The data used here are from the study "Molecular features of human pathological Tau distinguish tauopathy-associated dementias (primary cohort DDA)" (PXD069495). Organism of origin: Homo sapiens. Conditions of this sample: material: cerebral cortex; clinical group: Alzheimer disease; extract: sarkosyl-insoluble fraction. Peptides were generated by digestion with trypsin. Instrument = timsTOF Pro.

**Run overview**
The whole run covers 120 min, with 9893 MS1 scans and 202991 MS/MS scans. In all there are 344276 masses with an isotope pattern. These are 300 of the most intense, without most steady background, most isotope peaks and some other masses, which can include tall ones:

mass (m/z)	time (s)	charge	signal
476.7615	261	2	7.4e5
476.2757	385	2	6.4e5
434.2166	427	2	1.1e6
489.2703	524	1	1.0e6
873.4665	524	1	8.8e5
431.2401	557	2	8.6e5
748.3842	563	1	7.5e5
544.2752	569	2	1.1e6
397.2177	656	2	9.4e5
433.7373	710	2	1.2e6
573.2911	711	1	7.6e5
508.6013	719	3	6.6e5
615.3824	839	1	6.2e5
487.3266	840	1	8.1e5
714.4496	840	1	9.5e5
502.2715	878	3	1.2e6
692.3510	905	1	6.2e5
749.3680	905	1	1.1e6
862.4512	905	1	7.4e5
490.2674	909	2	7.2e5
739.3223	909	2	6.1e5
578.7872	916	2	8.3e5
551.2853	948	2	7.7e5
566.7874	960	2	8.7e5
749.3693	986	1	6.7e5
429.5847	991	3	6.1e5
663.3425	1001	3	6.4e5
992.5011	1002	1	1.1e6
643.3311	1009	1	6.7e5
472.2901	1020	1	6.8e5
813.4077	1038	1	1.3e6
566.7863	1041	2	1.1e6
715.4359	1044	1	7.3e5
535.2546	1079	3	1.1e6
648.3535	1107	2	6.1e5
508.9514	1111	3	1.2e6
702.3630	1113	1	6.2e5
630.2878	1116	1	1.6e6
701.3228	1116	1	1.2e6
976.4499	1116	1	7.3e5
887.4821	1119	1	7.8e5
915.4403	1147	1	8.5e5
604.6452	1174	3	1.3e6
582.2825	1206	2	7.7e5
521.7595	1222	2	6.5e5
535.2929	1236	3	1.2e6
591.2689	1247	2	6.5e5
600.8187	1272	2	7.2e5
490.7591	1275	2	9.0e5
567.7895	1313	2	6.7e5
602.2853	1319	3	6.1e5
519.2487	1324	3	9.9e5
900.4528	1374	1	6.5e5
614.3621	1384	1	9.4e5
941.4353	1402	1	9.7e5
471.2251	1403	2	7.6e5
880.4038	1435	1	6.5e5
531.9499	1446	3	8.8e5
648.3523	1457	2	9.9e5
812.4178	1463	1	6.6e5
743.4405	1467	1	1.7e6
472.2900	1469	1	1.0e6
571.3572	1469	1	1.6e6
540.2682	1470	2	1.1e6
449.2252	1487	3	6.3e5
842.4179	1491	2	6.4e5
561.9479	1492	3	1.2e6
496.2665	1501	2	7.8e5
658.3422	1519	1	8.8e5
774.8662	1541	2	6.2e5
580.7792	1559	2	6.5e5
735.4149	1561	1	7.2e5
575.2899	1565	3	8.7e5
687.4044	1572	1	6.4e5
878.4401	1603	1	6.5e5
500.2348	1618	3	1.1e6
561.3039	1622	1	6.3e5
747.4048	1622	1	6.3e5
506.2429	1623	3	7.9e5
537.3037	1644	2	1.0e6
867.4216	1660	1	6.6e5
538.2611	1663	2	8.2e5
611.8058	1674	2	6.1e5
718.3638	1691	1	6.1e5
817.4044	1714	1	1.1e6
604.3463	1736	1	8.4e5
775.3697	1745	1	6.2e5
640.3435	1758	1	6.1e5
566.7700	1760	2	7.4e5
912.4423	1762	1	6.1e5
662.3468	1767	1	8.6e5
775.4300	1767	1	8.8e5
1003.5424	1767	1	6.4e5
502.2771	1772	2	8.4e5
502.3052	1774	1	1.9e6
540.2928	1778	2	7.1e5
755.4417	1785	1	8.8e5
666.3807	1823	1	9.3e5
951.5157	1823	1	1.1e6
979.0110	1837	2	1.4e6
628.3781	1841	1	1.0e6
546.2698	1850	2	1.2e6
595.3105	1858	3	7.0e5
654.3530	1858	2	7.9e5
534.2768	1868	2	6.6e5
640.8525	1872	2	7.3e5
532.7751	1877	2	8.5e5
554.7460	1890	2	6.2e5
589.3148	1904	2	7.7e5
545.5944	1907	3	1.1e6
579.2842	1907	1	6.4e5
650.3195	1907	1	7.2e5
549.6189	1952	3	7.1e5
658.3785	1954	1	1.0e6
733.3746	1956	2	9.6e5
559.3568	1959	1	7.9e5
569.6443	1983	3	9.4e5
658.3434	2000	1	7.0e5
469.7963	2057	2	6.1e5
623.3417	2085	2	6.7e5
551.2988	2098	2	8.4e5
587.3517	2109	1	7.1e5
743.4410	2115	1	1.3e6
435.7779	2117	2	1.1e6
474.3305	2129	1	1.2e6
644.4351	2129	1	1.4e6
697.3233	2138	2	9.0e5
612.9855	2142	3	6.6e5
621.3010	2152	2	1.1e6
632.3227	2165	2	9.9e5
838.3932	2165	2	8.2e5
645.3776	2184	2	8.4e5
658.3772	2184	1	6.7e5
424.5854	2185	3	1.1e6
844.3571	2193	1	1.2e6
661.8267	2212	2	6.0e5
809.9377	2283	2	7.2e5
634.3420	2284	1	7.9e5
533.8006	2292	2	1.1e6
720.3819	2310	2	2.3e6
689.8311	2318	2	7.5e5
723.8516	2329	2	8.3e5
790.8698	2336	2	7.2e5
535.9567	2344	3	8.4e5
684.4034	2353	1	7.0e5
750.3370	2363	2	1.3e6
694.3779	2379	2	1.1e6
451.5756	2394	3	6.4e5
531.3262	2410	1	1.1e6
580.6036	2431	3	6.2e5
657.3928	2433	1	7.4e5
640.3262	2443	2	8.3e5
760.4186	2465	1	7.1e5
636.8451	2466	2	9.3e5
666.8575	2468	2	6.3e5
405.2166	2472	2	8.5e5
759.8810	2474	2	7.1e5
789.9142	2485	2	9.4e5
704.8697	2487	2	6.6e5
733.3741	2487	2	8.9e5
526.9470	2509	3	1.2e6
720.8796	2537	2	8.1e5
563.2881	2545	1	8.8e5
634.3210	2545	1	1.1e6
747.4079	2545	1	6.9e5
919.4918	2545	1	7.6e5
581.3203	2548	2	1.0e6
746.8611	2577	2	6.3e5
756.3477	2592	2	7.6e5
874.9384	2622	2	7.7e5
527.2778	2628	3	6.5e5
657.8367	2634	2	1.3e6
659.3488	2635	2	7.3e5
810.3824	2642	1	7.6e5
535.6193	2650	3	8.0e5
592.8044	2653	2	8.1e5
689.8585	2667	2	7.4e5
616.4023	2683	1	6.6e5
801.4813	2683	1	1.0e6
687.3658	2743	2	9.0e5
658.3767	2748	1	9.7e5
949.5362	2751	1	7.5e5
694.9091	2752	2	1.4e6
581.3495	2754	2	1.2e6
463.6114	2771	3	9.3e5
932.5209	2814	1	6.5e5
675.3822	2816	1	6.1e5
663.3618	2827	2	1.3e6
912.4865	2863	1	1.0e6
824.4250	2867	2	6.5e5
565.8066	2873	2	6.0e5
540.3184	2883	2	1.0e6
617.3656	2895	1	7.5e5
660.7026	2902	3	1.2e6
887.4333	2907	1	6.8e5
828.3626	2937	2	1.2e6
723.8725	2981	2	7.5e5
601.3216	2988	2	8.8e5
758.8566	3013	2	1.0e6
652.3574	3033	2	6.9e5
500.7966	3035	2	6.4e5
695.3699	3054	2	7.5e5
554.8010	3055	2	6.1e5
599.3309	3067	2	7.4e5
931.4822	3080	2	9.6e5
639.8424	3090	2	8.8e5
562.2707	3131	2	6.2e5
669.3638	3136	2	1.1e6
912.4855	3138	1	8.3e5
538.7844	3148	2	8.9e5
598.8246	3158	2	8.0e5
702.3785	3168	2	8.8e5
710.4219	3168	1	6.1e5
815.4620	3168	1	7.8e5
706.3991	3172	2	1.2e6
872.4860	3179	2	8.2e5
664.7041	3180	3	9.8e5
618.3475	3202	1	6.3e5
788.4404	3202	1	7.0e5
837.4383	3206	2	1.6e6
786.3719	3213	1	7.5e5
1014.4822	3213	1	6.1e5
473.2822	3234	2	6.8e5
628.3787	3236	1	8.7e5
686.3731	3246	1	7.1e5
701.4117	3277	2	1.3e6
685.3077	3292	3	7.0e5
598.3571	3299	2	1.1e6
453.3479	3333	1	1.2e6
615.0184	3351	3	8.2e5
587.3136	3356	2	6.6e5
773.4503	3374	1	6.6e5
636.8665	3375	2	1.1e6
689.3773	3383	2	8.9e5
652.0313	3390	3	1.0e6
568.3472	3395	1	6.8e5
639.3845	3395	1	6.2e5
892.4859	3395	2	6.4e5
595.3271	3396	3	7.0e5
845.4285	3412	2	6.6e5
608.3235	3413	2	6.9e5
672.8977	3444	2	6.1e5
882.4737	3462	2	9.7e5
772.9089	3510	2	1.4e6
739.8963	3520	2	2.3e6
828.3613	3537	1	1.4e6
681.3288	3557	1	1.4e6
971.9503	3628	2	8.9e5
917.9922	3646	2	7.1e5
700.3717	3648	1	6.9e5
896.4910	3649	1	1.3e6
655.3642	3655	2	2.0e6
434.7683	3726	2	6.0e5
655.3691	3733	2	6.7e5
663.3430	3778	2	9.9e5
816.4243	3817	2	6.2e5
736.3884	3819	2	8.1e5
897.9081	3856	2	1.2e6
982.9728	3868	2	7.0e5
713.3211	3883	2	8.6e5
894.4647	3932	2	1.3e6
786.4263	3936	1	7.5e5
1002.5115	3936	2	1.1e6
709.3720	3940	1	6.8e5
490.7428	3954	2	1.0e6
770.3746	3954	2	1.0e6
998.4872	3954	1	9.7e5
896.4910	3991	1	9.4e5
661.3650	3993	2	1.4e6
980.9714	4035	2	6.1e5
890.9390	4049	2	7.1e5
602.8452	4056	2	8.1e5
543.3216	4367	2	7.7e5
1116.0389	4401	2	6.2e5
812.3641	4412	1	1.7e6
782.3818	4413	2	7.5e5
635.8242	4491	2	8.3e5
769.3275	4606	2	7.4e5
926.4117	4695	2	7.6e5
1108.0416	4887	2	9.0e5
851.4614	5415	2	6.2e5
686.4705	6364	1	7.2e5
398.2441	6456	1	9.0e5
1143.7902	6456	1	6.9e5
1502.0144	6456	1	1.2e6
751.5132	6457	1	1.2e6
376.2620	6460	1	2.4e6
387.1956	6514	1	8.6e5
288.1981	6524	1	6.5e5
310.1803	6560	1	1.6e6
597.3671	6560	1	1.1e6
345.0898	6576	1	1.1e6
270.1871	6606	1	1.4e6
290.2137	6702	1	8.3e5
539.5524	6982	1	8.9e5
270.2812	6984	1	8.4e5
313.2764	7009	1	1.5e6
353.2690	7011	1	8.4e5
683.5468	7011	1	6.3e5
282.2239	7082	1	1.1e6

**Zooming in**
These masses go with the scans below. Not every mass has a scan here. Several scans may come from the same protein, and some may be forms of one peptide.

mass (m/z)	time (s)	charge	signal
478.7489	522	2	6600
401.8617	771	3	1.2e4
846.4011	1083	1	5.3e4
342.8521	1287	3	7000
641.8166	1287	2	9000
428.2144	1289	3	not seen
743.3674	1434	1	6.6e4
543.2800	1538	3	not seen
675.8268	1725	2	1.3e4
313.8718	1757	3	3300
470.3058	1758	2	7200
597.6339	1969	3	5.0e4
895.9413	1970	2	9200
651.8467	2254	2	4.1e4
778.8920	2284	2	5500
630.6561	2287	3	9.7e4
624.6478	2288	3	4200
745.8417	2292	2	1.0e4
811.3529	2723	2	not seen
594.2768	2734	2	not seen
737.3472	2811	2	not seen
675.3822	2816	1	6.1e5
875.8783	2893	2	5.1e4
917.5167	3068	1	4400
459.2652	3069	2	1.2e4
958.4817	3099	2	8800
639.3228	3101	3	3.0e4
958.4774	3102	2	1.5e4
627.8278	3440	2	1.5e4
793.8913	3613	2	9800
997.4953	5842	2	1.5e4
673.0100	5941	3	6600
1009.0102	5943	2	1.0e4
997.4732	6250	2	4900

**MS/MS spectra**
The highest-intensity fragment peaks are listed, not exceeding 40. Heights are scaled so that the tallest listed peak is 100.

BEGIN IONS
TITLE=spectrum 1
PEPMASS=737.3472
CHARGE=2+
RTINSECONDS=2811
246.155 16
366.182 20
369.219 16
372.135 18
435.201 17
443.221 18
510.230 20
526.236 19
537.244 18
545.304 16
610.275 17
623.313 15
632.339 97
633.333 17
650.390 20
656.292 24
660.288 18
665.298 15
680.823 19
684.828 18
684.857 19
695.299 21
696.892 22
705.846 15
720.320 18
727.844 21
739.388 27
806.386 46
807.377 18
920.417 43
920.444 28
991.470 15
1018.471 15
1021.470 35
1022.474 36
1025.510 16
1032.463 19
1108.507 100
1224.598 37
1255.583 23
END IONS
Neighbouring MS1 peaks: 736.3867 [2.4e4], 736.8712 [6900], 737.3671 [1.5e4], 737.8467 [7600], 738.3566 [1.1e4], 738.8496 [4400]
Ion assignments: 246.155 y2, 632.339 y6, 806.386 y7, 920.417 y8, 1021.470 y9, 1108.507 y10, 1255.583 y11, 366.182 b3, 435.201 b4-H2O, 1022.474 y9 M+1
Suggested sequence: AFFSTNC(pam)VEGTAR [0.99]
Source protein: Sodium/potassium-transporting ATPase subunit alpha-1 (ATP1A1, P05023)

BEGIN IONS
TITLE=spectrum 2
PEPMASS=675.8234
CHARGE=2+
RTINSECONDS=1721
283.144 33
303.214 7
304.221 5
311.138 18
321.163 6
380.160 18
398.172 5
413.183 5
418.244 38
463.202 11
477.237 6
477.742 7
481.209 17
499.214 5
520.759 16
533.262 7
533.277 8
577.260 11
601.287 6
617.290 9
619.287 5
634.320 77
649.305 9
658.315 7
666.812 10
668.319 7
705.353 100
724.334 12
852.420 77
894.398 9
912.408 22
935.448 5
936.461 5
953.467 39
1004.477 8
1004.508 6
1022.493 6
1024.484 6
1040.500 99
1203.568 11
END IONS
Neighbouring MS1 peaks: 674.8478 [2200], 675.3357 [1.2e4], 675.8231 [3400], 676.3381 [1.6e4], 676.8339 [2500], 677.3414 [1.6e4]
Ion assignments: 303.214 y2, 418.244 y3, 533.262 y4, 634.320 y5, 705.353 y6, 852.420 y7, 953.467 y8, 477.237 y8++, 1040.500 y9, 520.759 y9++, 1203.568 y10, 311.138 b2, 398.172 b3, 499.214 b4, 617.290 y5-NH3, 935.448 y8-H2O, 1022.493 y9-H2O, 380.160 b3-H2O, 481.209 b4-H2O, 283.144 a2, 666.812 parent-H2O++, 477.742 y8++ M+1
Suggested sequence: FYSTFATDDRK [0.99]
Source protein: Enoyl-CoA hydratase, mitochondrial (ECHS1, P30084)

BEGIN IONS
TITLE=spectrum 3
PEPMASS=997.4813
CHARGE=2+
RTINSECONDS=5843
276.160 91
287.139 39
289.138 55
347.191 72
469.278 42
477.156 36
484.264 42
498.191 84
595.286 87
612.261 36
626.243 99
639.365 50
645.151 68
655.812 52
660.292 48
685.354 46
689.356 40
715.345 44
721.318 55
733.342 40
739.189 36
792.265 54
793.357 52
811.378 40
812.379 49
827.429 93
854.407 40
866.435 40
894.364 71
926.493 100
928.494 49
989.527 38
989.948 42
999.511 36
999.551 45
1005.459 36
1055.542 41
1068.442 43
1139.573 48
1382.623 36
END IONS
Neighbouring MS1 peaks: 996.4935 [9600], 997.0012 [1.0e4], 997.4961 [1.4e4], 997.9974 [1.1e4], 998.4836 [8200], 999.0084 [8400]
Ion assignments: no assignments
Suggested sequence: no peptide assigned

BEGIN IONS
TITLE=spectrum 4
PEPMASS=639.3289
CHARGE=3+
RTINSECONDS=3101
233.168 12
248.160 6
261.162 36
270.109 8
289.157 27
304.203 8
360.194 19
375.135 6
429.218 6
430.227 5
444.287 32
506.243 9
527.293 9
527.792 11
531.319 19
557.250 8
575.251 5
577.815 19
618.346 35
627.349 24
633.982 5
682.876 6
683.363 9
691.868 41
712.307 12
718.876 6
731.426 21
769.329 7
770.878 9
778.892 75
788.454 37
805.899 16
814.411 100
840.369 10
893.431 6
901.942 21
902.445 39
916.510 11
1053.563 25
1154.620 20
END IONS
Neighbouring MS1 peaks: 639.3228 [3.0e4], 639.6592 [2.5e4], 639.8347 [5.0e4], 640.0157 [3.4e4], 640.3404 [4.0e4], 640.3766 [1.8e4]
Ion assignments: 248.160 y2, 444.287 y4, 531.319 y5, 618.346 y6, 731.426 y7, 788.454 y8, 916.510 y9, 1053.563 y10, 527.293 y10++, 1154.620 y11, 577.815 y11++, 627.349 y12++, 691.868 y13++, 778.892 y14++, 814.411 y15++, 289.157 b2, 360.194 b3, 682.876 y13-H2O++, 683.363 y13-NH3++, 805.899 y15-NH3++, 261.162 a2, 375.135 internal-AC(pam)E, 527.792 y10++ M+1
Suggested sequence: (+26)-VYAC(pam)EVTHQGLSSPVTK [0.75] / something unlisted [0.25]
Source protein: Immunoglobulin kappa constant (IGKC, P01834) (or a close relative), if the peptide is right

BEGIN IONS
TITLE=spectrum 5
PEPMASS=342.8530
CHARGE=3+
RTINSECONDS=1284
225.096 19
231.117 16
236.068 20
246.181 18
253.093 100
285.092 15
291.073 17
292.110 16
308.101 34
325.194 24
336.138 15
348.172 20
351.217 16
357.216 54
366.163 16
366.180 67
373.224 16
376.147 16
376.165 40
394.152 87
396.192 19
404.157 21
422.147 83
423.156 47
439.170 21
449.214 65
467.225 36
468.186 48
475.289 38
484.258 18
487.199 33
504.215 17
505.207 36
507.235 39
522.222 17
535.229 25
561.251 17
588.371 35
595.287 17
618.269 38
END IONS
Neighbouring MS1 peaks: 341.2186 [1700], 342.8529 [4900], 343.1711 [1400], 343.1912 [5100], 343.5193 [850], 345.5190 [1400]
Ion assignments: 246.181 y2, 475.289 y4, 588.371 y5, 439.170 b3, 357.216 y3-NH3
Suggested sequence: WDHLTQVK [0.60] / something unlisted [0.40]
Source protein: Enoyl-CoA hydratase, mitochondrial (ECHS1, P30084), if the peptide is right

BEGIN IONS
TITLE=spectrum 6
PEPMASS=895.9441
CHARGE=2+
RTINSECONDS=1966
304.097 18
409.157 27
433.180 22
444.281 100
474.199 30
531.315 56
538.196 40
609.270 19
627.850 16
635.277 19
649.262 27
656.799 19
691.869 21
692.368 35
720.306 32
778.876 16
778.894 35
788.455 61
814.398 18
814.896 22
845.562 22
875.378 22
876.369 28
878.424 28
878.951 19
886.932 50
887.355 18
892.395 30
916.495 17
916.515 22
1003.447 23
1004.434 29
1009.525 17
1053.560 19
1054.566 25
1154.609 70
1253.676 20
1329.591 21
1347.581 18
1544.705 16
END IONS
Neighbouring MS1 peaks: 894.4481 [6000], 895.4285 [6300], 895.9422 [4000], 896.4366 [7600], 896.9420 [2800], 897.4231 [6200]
Ion assignments: 444.281 y4, 531.315 y5, 788.455 y8, 916.515 y9, 1053.560 y10, 1154.609 y11, 1253.676 y12, 691.869 y13++, 778.894 y14++, 814.398 y15++, 409.157 b3, 538.196 b4, 875.378 b7, 1003.447 b8, 1347.581 b12, 720.306 b6-H2O, 1329.591 b12-H2O, 886.932 parent-H2O++, 304.097 internal-C(pam)E, 474.199 internal-AC(pam)EV, 692.368 y13++ M+1, 814.896 y15++ M+1
Suggested sequence: YAC(pam)EVTHQGLSSPVTK [0.99]
Source protein: Immunoglobulin kappa constant (IGKC, P01834) (or a close relative)

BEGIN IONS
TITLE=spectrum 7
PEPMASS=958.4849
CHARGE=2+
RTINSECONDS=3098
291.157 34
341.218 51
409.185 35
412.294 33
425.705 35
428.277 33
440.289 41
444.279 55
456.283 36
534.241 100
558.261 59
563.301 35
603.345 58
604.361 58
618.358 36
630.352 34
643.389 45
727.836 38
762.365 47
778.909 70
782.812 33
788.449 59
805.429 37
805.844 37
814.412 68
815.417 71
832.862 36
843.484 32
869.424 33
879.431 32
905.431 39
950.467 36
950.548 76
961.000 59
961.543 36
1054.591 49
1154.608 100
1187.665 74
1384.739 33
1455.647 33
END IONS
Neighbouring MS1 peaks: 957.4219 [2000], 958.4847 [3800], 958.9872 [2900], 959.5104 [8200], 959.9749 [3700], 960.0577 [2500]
Ion assignments: 444.279 y4, 788.449 y8, 1154.608 y11, 814.412 y15++, 534.241 b4, 1455.647 b13-NH3, 727.836 b13-H2O++
Suggested sequence: (+26)-VYAC(pam)EVTHQGLSSPVTK [0.35] / something unlisted [0.65]
Source protein: Immunoglobulin kappa constant (IGKC, P01834) (or a close relative), if the peptide is right

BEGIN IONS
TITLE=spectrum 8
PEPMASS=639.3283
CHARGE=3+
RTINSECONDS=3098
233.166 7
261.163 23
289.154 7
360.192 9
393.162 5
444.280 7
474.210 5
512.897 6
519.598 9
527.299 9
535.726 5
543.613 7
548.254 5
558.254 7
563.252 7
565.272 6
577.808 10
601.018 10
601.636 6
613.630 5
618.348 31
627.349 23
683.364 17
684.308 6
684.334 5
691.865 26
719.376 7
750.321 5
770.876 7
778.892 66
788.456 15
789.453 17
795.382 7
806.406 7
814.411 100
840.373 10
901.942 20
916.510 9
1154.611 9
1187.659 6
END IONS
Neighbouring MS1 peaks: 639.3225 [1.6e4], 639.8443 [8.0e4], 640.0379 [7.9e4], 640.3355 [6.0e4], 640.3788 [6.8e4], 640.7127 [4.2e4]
Relative to scan 6, this peptide measures about 125.09 Da heavier. The peaks in common include scan 6's y4, y8, y9, y11, y13++, y14++ and y15++.
Ion assignments: 444.280 y4, 618.348 y6, 788.456 y8, 916.510 y9, 1154.611 y11, 577.808 y11++, 627.349 y12++, 691.865 y13++, 778.892 y14++, 519.598 y14+++, 814.411 y15++, 289.154 b2, 360.192 b3, 683.364 y13-NH3++, 684.334 b12-H2O++, 261.163 a2
Suggested sequence: (+26)-VYAC(pam)EVTHQGLSSPVTK [0.75] / something unlisted [0.25]
Source protein: Immunoglobulin kappa constant (IGKC, P01834) (or a close relative), if the peptide is right

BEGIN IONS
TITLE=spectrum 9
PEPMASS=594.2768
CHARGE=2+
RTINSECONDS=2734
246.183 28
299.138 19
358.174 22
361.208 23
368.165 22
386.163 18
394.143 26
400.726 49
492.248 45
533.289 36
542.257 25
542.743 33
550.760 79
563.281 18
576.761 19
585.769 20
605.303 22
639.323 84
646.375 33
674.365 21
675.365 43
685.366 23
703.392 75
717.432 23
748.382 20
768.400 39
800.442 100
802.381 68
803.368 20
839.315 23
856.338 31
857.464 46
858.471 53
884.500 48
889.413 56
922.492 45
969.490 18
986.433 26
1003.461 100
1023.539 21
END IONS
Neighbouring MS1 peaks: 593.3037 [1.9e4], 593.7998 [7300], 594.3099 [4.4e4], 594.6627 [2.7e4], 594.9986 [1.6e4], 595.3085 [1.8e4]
Ion assignments: 246.183 y2, 361.208 y3, 492.248 y4, 639.323 y5, 802.381 y6, 889.413 y7, 1003.461 y8, 550.760 y9++, 299.138 b3, 386.163 b4, 986.433 y8-NH3, 358.174 a4, 585.769 parent-NH3++, 394.143 internal-FMD
Suggested sequence: SPNSYFMDVK [0.99]
Source protein: Small ribosomal subunit protein eS27 (RPS27, P42677) (or a close relative)

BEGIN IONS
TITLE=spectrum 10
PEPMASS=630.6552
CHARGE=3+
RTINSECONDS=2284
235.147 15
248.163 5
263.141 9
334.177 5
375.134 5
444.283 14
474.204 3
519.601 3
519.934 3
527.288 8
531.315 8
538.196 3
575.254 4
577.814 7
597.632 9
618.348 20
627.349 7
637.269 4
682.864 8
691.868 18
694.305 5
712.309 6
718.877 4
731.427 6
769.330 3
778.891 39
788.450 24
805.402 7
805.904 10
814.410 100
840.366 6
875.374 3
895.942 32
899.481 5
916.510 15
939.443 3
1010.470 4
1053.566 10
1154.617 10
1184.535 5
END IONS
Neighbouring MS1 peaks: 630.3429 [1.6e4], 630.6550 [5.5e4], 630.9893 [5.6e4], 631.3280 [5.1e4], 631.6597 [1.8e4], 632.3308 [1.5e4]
Against scan 6, the neutral mass is about 99.07 Da heavier. The peaks in common include scan 6's y5, y8, y9, y10, y11, y13++, y14++ and y15++. Shifted by that mass: scan 6's b4 to 637.269 (b5 here).
Ion assignments: 248.163 y2, 444.283 y4, 531.315 y5, 618.348 y6, 731.427 y7, 788.450 y8, 916.510 y9, 1053.566 y10, 527.288 y10++, 1154.617 y11, 577.814 y11++, 627.349 y12++, 691.868 y13++, 778.891 y14++, 519.601 y14+++, 814.410 y15++, 895.942 y16++, 597.632 y16+++, 263.141 b2, 334.177 b3, 637.269 b5, 899.481 y9-NH3, 682.864 y13-H2O++, 805.402 y15-H2O++, 805.904 y15-NH3++, 235.147 a2, 375.134 internal-AC(pam)E, 474.204 internal-AC(pam)EV, 538.196 internal-YAC(pam)E, 519.934 y14+++ M+1
Suggested sequence: VYAC(pam)EVTHQGLSSPVTK [0.99]
Source protein: Immunoglobulin kappa constant (IGKC, P01834) (or a close relative)

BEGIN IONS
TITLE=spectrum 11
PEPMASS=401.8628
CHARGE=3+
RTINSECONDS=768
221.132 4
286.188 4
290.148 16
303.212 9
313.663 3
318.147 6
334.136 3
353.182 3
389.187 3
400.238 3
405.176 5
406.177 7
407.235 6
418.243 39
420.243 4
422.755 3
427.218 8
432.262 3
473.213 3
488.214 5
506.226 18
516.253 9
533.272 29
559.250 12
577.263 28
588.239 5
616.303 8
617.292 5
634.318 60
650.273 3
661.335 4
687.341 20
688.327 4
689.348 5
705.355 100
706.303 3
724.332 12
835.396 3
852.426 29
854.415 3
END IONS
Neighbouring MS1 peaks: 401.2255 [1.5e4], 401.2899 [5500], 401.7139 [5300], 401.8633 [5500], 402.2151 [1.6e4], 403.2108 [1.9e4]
Compared with scan 2, this peptide measures about 147.07 Da lighter. Shared peaks include that scan's y2, y3, y4, y5, y6 and y7.
Ion assignments: 303.212 y2, 418.243 y3, 533.272 y4, 634.318 y5, 705.355 y6, 353.182 y6++, 852.426 y7, 286.188 y2-NH3, 616.303 y5-H2O, 617.292 y5-NH3, 687.341 y6-H2O, 688.327 y6-NH3, 835.396 y7-NH3, 488.214 internal-TDDR
Suggested sequence: YSTFATDDRK [0.99]
Source protein: Enoyl-CoA hydratase, mitochondrial (ECHS1, P30084)

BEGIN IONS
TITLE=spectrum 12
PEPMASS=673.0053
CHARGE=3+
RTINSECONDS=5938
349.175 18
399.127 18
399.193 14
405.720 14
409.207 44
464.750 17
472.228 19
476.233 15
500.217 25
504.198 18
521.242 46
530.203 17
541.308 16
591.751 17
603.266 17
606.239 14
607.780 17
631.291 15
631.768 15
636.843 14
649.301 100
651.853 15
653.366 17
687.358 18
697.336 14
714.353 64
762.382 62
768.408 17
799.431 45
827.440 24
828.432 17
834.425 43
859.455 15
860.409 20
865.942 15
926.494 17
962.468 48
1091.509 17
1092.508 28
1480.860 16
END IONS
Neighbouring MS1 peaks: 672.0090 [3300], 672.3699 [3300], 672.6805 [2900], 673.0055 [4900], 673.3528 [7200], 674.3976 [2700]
Ion assignments: 521.242 y4, 649.301 y5, 762.382 y6, 962.468 y8, 1091.509 y9, 714.353 b6, 827.440 b7, 631.291 y5-H2O, 500.217 internal-C(pam)PVE
Suggested sequence: IC(pam)PVETLVEEAIQC(pam)AEK [0.90]
Source protein: Enoyl-CoA hydratase, mitochondrial (ECHS1, P30084)

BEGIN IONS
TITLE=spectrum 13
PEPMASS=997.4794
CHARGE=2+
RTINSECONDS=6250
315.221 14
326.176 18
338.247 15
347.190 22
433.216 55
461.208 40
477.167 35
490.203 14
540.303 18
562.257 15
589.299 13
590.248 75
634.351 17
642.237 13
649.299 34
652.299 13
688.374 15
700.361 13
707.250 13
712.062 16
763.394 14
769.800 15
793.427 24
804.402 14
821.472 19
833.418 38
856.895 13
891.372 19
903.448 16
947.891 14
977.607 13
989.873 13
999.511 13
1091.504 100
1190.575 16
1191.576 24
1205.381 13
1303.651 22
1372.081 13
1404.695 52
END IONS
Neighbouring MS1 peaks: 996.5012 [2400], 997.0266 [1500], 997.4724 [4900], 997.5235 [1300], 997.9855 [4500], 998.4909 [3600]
Ion assignments: 347.190 y3, 649.299 y5, 833.418 y7, 1091.504 y9, 1190.575 y10, 1303.651 y11, 1404.695 y12, 461.208 b4, 590.248 b5, 903.448 b8, 562.257 a5, 477.167 internal-C(triox)PVE, 540.303 internal-PVETL
Suggested sequence: IC(triox)PVETLVEEAIQC(pam)AEK [0.85] / something unlisted [0.15]
Source protein: Enoyl-CoA hydratase, mitochondrial (ECHS1, P30084)

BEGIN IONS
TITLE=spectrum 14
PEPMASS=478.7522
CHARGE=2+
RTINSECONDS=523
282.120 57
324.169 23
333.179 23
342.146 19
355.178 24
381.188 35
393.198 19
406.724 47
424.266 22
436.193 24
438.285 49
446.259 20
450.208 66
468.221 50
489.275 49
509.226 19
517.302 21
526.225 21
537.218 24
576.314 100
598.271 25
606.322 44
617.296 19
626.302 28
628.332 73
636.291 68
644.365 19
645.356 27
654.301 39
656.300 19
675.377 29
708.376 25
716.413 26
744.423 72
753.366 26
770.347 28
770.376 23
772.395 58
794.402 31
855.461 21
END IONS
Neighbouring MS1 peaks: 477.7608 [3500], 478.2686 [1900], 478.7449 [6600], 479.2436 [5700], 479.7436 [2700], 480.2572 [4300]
Ion assignments: 576.314 y5, 675.377 y6, 406.724 y7++, 282.120 b3, 381.188 b4, 468.221 b5, 654.301 b6, 753.366 b7, 450.208 b5-H2O, 636.291 b6-H2O, 626.302 a6, 324.169 internal-HVS
Suggested sequence: SGHVSWVGK [0.99]
Source protein: Acyl-coenzyme A thioesterase 9, mitochondrial (ACOT9, Q9Y305)

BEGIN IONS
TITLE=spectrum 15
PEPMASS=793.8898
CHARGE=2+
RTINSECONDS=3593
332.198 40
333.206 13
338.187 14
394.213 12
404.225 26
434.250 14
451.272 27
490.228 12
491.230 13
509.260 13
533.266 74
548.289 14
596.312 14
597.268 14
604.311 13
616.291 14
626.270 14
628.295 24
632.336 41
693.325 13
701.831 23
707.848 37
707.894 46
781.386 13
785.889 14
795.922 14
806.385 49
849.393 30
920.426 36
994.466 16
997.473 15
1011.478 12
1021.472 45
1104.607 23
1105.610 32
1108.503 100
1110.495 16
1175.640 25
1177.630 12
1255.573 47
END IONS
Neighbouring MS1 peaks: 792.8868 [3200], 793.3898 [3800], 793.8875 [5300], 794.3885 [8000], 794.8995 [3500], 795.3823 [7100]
Against scan 1, the neutral mass is about 113.09 Da heavier. Recurring here: scan 1's y6, y7, y8, y9, y10 and y11.
Ion assignments: 404.225 y4, 533.266 y5, 632.336 y6, 806.385 y7, 920.426 y8, 1021.472 y9, 1108.503 y10, 1255.573 y11, 628.295 y11++, 701.831 y12++, 332.198 b3, 781.386 b7, 548.289 b5-H2O
Suggested sequence: IAFFSTNC(pam)VEGTAR [0.99]
Source protein: Sodium/potassium-transporting ATPase subunit alpha-1 (ATP1A1, P05023)

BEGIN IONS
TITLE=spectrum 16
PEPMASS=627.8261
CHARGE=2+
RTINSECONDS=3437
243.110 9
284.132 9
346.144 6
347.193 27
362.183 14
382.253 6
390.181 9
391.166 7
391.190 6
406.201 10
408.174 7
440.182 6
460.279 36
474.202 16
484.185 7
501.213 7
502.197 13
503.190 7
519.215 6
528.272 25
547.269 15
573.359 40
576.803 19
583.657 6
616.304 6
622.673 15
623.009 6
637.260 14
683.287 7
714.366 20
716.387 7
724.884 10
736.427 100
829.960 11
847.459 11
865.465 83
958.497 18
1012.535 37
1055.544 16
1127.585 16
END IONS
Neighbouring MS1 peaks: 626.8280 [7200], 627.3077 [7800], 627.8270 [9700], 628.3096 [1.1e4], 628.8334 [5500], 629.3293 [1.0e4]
Ion assignments: 347.193 y3, 460.279 y4, 573.359 y5, 736.427 y6, 865.465 y7, 1012.535 y8, 243.110 b3, 390.181 b4, 519.215 b5, 847.459 y7-H2O, 501.213 b5-H2O, 502.197 b5-NH3, 362.183 a4, 406.201 internal-EYI, 440.182 internal-FEY
Suggested sequence: GANFEYIIAEK [0.99]
Source protein: Enoyl-CoA hydratase, mitochondrial (ECHS1, P30084)

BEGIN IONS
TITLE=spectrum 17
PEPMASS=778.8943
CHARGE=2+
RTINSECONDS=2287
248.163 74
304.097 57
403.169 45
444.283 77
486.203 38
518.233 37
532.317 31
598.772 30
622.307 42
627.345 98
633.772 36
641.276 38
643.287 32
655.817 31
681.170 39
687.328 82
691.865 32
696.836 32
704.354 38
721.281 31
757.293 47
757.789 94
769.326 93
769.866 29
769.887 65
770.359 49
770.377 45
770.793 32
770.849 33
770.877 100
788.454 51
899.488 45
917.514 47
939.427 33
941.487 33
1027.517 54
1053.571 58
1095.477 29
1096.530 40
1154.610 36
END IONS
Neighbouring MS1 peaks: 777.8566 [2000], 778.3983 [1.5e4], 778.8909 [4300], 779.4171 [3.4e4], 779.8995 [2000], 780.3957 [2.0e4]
Against scan 6, the neutral mass is about 234.10 Da lighter. Shared peaks include that scan's y4, y8, y10, y11 and y13++. Shifted by that mass: that scan's b4 to 304.097 (b2 here), b7 to 641.276 (b5 here).
Ion assignments: 248.163 y2, 444.283 y4, 788.454 y8, 1053.571 y10, 1154.610 y11, 627.345 y12++, 691.865 y13++, 304.097 b2, 403.169 b3, 641.276 b5, 769.326 b6, 939.427 b8, 899.488 y9-NH3, 486.203 b4-H2O, 1095.477 b10-H2O, 696.836 b13-H2O++, 769.887 parent-H2O++, 770.377 parent-NH3++
Suggested sequence: C(pam)EVTHQGLSSPVTK [0.99]
Source protein: Immunoglobulin kappa constant (IGKC, P01834) (or a close relative)

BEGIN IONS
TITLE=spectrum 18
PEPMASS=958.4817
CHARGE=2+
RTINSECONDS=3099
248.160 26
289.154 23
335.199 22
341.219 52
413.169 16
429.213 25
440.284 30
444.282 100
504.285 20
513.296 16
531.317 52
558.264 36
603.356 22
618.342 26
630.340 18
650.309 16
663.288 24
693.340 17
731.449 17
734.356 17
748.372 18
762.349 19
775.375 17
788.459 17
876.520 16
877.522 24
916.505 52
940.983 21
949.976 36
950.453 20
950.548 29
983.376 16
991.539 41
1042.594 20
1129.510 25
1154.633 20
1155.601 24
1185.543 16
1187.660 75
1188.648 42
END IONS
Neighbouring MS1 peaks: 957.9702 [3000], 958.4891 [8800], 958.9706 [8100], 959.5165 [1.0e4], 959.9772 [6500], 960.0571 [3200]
Compared with scan 10, the neutral mass is about 26.01 Da heavier. The peaks in common include that scan's y2, y4, y5, y6, y8, y9 and y11. Shifted by that mass: that scan's b2 to 289.154, b5 to 663.288.
Ion assignments: 248.160 y2, 444.282 y4, 531.317 y5, 618.342 y6, 788.459 y8, 916.505 y9, 1154.633 y11, 289.154 b2, 663.288 b5, 762.349 b6, 1185.543 b10, 693.340 b12++, 513.296 y5-H2O, 734.356 a6, 949.976 parent-NH3++
Suggested sequence: (+26)-VYAC(pam)EVTHQGLSSPVTK [0.85] / something unlisted [0.15]
Source protein: Immunoglobulin kappa constant (IGKC, P01834) (or a close relative)

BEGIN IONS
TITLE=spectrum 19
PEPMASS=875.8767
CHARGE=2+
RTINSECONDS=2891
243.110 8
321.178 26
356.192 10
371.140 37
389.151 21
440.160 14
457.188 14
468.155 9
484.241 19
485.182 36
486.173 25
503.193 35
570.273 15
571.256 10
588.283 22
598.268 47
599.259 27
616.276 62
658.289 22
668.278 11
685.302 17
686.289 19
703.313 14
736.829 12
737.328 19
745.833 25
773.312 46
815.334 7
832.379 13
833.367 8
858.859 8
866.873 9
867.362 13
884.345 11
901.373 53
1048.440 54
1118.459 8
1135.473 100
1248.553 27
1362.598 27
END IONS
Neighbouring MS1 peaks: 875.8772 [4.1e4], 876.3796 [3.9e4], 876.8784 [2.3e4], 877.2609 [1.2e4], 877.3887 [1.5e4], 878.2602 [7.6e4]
Ion assignments: 321.178 y3, 484.241 y4, 658.289 y5, 773.312 y6, 901.373 y7, 1048.440 y8, 1135.473 y9, 1248.553 y10, 1362.598 y11, 745.833 y12++, 389.151 b3, 503.193 b4, 616.276 b5, 703.313 b6, 884.345 y7-NH3, 736.829 y12-H2O++, 737.328 y12-NH3++, 371.140 b3-H2O, 485.182 b4-H2O, 598.268 b5-H2O, 685.302 b6-H2O, 686.289 b6-NH3, 588.283 a5, 866.873 parent-H2O++, 867.362 parent-NH3++, 243.110 internal-QN, 356.192 internal-QNL
Suggested sequence: EMQNLSFQDC(pam)YSSK [0.99]
Source protein: Enoyl-CoA hydratase, mitochondrial (ECHS1, P30084)

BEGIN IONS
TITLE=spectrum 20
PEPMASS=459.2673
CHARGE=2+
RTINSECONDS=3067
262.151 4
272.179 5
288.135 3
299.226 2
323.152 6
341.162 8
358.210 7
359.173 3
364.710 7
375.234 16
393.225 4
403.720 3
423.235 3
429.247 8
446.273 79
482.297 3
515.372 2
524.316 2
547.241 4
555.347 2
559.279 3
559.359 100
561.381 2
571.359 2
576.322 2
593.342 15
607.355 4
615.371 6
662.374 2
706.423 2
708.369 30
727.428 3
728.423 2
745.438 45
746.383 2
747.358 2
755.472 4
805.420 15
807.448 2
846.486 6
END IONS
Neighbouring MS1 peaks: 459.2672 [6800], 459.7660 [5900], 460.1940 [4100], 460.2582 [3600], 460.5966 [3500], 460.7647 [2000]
Ion assignments: 262.151 y2, 375.234 y3, 446.273 y4, 559.359 y5, 745.438 y6, 846.486 y7, 359.173 b3, 358.210 y3-NH3, 429.247 y4-NH3, 727.428 y6-H2O, 364.710 y6-NH3++, 341.162 b3-H2O, 288.135 internal-TW
Suggested sequence: ATWLALSR [0.99]
Source protein: Sodium/potassium-transporting ATPase subunit alpha-1 (ATP1A1, P05023)

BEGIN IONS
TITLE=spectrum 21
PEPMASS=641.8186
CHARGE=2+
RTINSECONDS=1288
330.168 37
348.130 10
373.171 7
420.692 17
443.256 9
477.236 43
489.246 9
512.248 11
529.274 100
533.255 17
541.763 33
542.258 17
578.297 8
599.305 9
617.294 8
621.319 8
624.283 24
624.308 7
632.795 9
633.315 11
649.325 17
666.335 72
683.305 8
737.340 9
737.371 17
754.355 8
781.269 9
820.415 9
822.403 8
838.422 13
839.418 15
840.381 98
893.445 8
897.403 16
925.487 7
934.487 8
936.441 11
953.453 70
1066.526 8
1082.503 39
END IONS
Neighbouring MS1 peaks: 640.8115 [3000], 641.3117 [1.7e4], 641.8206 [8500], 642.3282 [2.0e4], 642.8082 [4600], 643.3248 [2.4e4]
Ion assignments: 529.274 y4, 666.335 y5, 840.381 y6, 420.692 y6++, 953.453 y7, 477.236 y7++, 1082.503 y8, 541.763 y8++, 330.168 b3, 443.256 b4, 617.294 b5, 754.355 b6, 512.248 y4-NH3, 936.441 y7-NH3
Suggested sequence: SLEIC(pam)HPQER [0.99]
Source protein: Acyl-coenzyme A thioesterase 9, mitochondrial (ACOT9, Q9Y305)

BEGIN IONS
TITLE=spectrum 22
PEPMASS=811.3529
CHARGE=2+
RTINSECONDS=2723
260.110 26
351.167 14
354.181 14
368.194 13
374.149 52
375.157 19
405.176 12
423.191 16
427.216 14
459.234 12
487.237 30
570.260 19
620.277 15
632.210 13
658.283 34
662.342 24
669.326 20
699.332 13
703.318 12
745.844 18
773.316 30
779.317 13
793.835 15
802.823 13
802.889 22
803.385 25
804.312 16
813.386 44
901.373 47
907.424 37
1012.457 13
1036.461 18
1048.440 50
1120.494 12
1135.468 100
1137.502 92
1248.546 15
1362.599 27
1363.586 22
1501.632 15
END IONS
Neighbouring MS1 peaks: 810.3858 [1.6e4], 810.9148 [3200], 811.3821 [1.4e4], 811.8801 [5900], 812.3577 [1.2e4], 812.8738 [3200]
Against scan 19, the neutral mass is about 129.05 Da lighter. Shared peaks include scan 19's y5, y6, y7, y8, y9, y10, y11 and y12++. Moved by the same mass: that scan's b3 to 260.110 (b2 here), b4 to 374.149 (b3 here), b5 to 487.237 (b4 here).
Ion assignments: 658.283 y5, 773.316 y6, 901.373 y7, 1048.440 y8, 1135.468 y9, 1248.546 y10, 1362.599 y11, 745.844 y12++, 260.110 b2, 374.149 b3, 487.237 b4, 703.318 b6-H2O
Suggested sequence: MQNLSFQDC(pam)YSSK [0.99]
Source protein: Enoyl-CoA hydratase, mitochondrial (ECHS1, P30084)

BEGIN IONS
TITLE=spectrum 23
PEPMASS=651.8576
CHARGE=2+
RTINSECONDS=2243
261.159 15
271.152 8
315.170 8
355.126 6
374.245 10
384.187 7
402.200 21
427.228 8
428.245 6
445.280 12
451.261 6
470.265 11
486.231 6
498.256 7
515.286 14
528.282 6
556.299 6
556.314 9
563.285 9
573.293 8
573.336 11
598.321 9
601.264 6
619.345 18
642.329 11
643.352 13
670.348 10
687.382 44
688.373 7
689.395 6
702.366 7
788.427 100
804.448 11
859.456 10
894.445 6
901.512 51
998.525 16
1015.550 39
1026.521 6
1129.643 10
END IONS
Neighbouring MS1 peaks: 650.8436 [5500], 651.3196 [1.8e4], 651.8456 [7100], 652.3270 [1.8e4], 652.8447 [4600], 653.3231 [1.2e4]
Ion assignments: 261.159 y2, 374.245 y3, 445.280 y4, 573.336 y5, 687.382 y6, 788.427 y7, 901.512 y8, 451.261 y8++, 1015.550 y9, 402.200 b4, 515.286 b5, 428.245 y4-NH3, 556.314 y5-NH3, 670.348 y6-NH3, 998.525 y9-NH3, 384.187 b4-H2O, 498.256 b5-NH3, 598.321 b6-H2O, 643.352 parent-NH3++, 315.170 internal-SLN
Suggested sequence: SSLNLTNQALNK [0.99]
Source protein: C2 domain-containing protein 5 (C2CD5, Q86YS7)

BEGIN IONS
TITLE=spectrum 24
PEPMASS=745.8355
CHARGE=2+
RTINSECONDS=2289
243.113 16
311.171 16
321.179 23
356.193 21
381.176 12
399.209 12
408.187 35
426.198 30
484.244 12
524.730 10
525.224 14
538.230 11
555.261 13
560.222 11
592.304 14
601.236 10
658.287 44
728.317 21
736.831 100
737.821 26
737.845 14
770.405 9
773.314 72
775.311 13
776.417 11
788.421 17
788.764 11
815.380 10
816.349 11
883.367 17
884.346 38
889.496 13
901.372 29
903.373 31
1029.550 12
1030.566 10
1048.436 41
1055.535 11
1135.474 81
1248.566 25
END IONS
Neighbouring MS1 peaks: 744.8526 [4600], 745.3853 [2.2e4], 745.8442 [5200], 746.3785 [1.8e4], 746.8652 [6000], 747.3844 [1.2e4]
Against scan 22, the neutral mass is about 131.03 Da lighter. Shared peaks include scan 22's y5, y6, y7, y8, y9 and y10. Shifted by that mass: that scan's b3 to 243.113 (b2 here), b4 to 356.193 (b3 here).
Ion assignments: 321.179 y3, 484.244 y4, 658.287 y5, 773.314 y6, 901.372 y7, 1048.436 y8, 524.730 y8++, 1135.474 y9, 1248.566 y10, 243.113 b2, 356.193 b3, 883.367 y7-H2O, 884.346 y7-NH3, 426.198 b4-NH3, 815.380 b7-H2O, 816.349 b7-NH3, 736.831 parent-H2O++
Suggested sequence: QNLSFQDC(pam)YSSK [0.99]
Source protein: Enoyl-CoA hydratase, mitochondrial (ECHS1, P30084)

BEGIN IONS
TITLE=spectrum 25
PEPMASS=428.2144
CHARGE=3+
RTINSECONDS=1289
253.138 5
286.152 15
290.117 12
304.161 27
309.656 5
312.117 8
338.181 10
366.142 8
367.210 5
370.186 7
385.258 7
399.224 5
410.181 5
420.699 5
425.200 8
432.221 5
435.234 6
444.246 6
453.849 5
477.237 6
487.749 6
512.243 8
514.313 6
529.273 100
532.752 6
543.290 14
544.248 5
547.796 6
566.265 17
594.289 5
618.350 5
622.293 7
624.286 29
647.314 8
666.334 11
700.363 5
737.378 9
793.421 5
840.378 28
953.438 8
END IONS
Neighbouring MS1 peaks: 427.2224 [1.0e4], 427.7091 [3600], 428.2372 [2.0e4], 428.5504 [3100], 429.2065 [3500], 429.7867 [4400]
Same neutral mass as scan 21, in a different charge state and at about the same time. Shared peaks include scan 21's y4, y5, y6, y6++ and y7++.
Ion assignments: 304.161 y2, 432.221 y3, 529.273 y4, 666.334 y5, 840.378 y6, 420.699 y6++, 477.237 y7++, 286.152 y2-H2O, 512.243 y4-NH3, 532.752 y8-H2O++, 425.200 internal-IC(pam)H
Suggested sequence: SLEIC(pam)HPQER [0.99]
Source protein: Acyl-coenzyme A thioesterase 9, mitochondrial (ACOT9, Q9Y305)

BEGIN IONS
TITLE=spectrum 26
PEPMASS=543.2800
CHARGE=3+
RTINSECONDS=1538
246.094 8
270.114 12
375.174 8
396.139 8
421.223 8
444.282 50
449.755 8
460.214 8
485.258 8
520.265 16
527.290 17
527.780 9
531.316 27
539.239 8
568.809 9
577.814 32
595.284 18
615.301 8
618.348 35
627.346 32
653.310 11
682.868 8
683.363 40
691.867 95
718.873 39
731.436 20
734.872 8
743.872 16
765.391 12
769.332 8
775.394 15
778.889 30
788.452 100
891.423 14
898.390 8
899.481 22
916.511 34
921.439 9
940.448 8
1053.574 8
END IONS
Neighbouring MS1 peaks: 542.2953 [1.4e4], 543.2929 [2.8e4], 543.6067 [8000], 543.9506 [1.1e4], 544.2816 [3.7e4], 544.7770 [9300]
Compared with scan 17, this peptide measures about 71.04 Da heavier. Shared peaks include that scan's y4, y8, y10, y12++ and y13++.
Ion assignments: 444.282 y4, 531.316 y5, 618.348 y6, 731.436 y7, 788.452 y8, 916.511 y9, 1053.574 y10, 527.290 y10++, 577.814 y11++, 627.346 y12++, 691.867 y13++, 778.889 y14++, 246.094 b2, 899.481 y9-NH3, 449.755 y9-H2O++, 568.809 y11-H2O++, 682.868 y13-H2O++, 683.363 y13-NH3++
Suggested sequence: AC(pam)EVTHQGLSSPVTK [0.99]
Source protein: Immunoglobulin kappa constant (IGKC, P01834) (or a close relative)

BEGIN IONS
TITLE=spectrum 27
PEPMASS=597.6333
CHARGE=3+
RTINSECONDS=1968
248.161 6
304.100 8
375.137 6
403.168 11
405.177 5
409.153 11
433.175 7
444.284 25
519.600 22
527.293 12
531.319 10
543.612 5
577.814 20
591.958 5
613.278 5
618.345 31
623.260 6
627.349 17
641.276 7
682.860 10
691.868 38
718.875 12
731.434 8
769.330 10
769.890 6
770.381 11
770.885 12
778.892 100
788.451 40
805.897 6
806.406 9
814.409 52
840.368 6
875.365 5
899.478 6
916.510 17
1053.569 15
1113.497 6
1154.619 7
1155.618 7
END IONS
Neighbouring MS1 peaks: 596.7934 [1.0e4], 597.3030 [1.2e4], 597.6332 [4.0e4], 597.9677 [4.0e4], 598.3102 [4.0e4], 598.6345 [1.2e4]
Same neutral mass as scan 6, at another charge and at about the same time. Recurring here: scan 6's y5, y8, y9, y10, y11, y13++, y14++ and y15++.
Ion assignments: 248.161 y2, 444.284 y4, 531.319 y5, 618.345 y6, 731.434 y7, 788.451 y8, 916.510 y9, 1053.569 y10, 527.293 y10++, 1154.619 y11, 577.814 y11++, 627.349 y12++, 691.868 y13++, 778.892 y14++, 519.600 y14+++, 814.409 y15++, 409.153 b3, 875.365 b7, 899.478 y9-NH3, 682.860 y13-H2O++, 769.890 y14-H2O++, 770.381 y14-NH3++, 805.897 y15-NH3++, 591.958 parent-NH3+++, 403.168 internal-C(pam)EV, 770.885 y14-NH3++ M+1, 806.406 y15-NH3++ M+1, 1155.618 y11 M+1
Suggested sequence: YAC(pam)EVTHQGLSSPVTK [0.99]
Source protein: Immunoglobulin kappa constant (IGKC, P01834) (or a close relative)

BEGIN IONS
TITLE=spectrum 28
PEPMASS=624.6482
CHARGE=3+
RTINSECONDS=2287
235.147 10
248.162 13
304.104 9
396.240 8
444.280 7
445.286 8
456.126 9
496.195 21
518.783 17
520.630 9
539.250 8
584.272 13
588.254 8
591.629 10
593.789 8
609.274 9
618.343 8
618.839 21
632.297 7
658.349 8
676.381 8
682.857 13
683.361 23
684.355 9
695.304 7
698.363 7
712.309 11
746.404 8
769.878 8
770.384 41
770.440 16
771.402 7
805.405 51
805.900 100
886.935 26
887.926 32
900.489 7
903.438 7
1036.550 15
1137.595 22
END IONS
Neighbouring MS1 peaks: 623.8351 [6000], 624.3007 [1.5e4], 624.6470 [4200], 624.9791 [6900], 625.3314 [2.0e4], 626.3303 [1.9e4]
Ion assignments: 248.162 y2, 444.280 y4, 770.440 y8, 618.343 y12++, 682.857 y13++, 769.878 y14++, 805.405 y15++, 886.935 y16++, 591.629 y16+++, 235.147 a2
Suggested sequence: VYAC(pam)EVTHQGLS(-h2o)SPVTK [0.35] / VYAC(pam)EVTHQGLSS(-h2o)PVTK [0.35] / VYAC(pam)EVT(-h2o)HQGLSSPVTK [0.05] / something unlisted [0.25]
These differ only in where the modification sits.
Source protein: Immunoglobulin kappa constant (IGKC, P01834) (or a close relative), if the peptide is right

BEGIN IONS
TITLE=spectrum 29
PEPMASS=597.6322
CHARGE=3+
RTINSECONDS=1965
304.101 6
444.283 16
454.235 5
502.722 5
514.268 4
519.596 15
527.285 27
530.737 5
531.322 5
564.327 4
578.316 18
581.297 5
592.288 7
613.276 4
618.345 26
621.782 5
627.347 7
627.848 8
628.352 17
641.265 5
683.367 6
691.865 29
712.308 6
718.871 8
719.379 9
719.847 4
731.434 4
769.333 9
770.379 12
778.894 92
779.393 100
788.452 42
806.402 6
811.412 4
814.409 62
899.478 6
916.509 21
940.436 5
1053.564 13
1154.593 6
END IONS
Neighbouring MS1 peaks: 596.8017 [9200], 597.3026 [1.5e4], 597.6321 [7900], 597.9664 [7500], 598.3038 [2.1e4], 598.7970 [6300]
The same neutral mass as scan 6, at another charge and at about the same time. Shared peaks include that scan's y4, y5, y8, y9, y10, y13++, y14++ and y15++.
Ion assignments: 444.283 y4, 531.322 y5, 618.345 y6, 731.434 y7, 788.452 y8, 916.509 y9, 1053.564 y10, 527.285 y10++, 627.347 y12++, 691.865 y13++, 778.894 y14++, 519.596 y14+++, 814.409 y15++, 530.737 b9++, 899.478 y9-NH3, 683.367 y13-NH3++, 770.379 y14-NH3++, 621.782 b11-H2O++, 627.848 y12++ M+1, 779.393 y14++ M+1
Suggested sequence: YAC(pam)EVTHQGLSSPVTK [0.99]
Source protein: Immunoglobulin kappa constant (IGKC, P01834) (or a close relative)

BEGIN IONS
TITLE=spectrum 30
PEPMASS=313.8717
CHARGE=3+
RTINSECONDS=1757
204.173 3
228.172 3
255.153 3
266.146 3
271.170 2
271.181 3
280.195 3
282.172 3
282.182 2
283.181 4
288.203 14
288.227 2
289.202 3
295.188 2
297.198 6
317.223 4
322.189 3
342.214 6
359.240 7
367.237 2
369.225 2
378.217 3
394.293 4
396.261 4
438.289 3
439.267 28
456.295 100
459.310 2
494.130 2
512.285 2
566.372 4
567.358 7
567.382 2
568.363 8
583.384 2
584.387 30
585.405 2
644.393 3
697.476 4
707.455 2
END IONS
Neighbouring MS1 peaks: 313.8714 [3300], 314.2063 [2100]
Ion assignments: 288.203 y2, 359.240 y3, 456.295 y4, 584.387 y5, 697.476 y6, 271.181 y2-NH3, 342.214 y3-NH3, 439.267 y4-NH3, 567.358 y5-NH3, 282.182 b5-H2O++
Suggested sequence: LEIKPAIR [0.99]
Source protein: Dual specificity mitogen-activated protein kinase kinase 1 (MAP2K1, Q02750) (or a close relative)

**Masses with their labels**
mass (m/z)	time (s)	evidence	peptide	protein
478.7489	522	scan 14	SGHVSWVGK	ACOT9
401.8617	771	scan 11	YSTFATDDRK	ECHS1
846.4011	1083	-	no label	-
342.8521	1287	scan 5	WDHLTQVK (uncertain)	ECHS1, if the peptide is right
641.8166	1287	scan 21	SLEIC(pam)HPQER	ACOT9
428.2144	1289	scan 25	SLEIC(pam)HPQER	ACOT9
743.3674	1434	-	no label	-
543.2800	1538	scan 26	AC(pam)EVTHQGLSSPVTK	IGKC (or a close relative)
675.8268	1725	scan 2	FYSTFATDDRK	ECHS1
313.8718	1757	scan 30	LEIKPAIR	MAP2K1 (or a close relative)
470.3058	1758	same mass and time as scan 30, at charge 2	LEIKPAIR	MAP2K1 (or a close relative)
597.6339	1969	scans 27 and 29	YAC(pam)EVTHQGLSSPVTK	IGKC (or a close relative)
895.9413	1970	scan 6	YAC(pam)EVTHQGLSSPVTK	IGKC (or a close relative)
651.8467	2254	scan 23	SSLNLTNQALNK	C2CD5
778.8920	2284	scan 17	C(pam)EVTHQGLSSPVTK	IGKC (or a close relative)
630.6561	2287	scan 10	VYAC(pam)EVTHQGLSSPVTK	IGKC (or a close relative)
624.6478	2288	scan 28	VYAC(pam)EVTHQGLS(-h2o)SPVTK (only a guess)	IGKC (or a close relative), if the peptide is right
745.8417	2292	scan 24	QNLSFQDC(pam)YSSK	ECHS1
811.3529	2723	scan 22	MQNLSFQDC(pam)YSSK	ECHS1
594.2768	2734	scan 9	SPNSYFMDVK	RPS27 (or a close relative)
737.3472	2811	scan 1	AFFSTNC(pam)VEGTAR	ATP1A1
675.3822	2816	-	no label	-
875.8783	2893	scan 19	EMQNLSFQDC(pam)YSSK	ECHS1
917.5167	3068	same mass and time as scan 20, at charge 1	ATWLALSR	ATP1A1
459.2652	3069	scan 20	ATWLALSR	ATP1A1
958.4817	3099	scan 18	(+26)-VYAC(pam)EVTHQGLSSPVTK	IGKC (or a close relative)
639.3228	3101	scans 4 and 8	(+26)-VYAC(pam)EVTHQGLSSPVTK (uncertain)	IGKC (or a close relative), if the peptide is right
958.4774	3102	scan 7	(+26)-VYAC(pam)EVTHQGLSSPVTK (only a guess)	IGKC (or a close relative), if the peptide is right
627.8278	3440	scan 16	GANFEYIIAEK	ECHS1
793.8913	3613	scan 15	IAFFSTNC(pam)VEGTAR	ATP1A1
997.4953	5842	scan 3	no label	-
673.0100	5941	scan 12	IC(pam)PVETLVEEAIQC(pam)AEK	ECHS1
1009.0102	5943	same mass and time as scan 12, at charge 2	IC(pam)PVETLVEEAIQC(pam)AEK	ECHS1
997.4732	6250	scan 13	IC(triox)PVETLVEEAIQC(pam)AEK	ECHS1

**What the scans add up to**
- Scans 1, 15 and 20: 3 peptides of Sodium/potassium-transporting ATPase subunit alpha-1 (ATP1A1, P05023). These scans cover residues 242-255 and 416-423 of its 1023 residues.
- Scans 2, 11, 12, 13, 16, 19, 22 and 24: 7 peptides of Enoyl-CoA hydratase, mitochondrial (ECHS1, P30084). These scans cover residues 30-40, 102-115, 212-228 and 263-273 of its 290 residues. Scan 5 may belong here too.
- Scans 6, 10, 17, 18, 26, 27 and 29: 4 peptides of Immunoglobulin kappa constant (IGKC, P01834). These scans cover residues 84-100 of its 107 residues. Each could also come from a close relative. Scans 4, 7, 8 and 28 may belong here too.
- Scans 14, 21 and 25: 2 peptides of Acyl-coenzyme A thioesterase 9, mitochondrial (ACOT9, Q9Y305). These scans cover residues 168-176 and 295-304 of its 439 residues.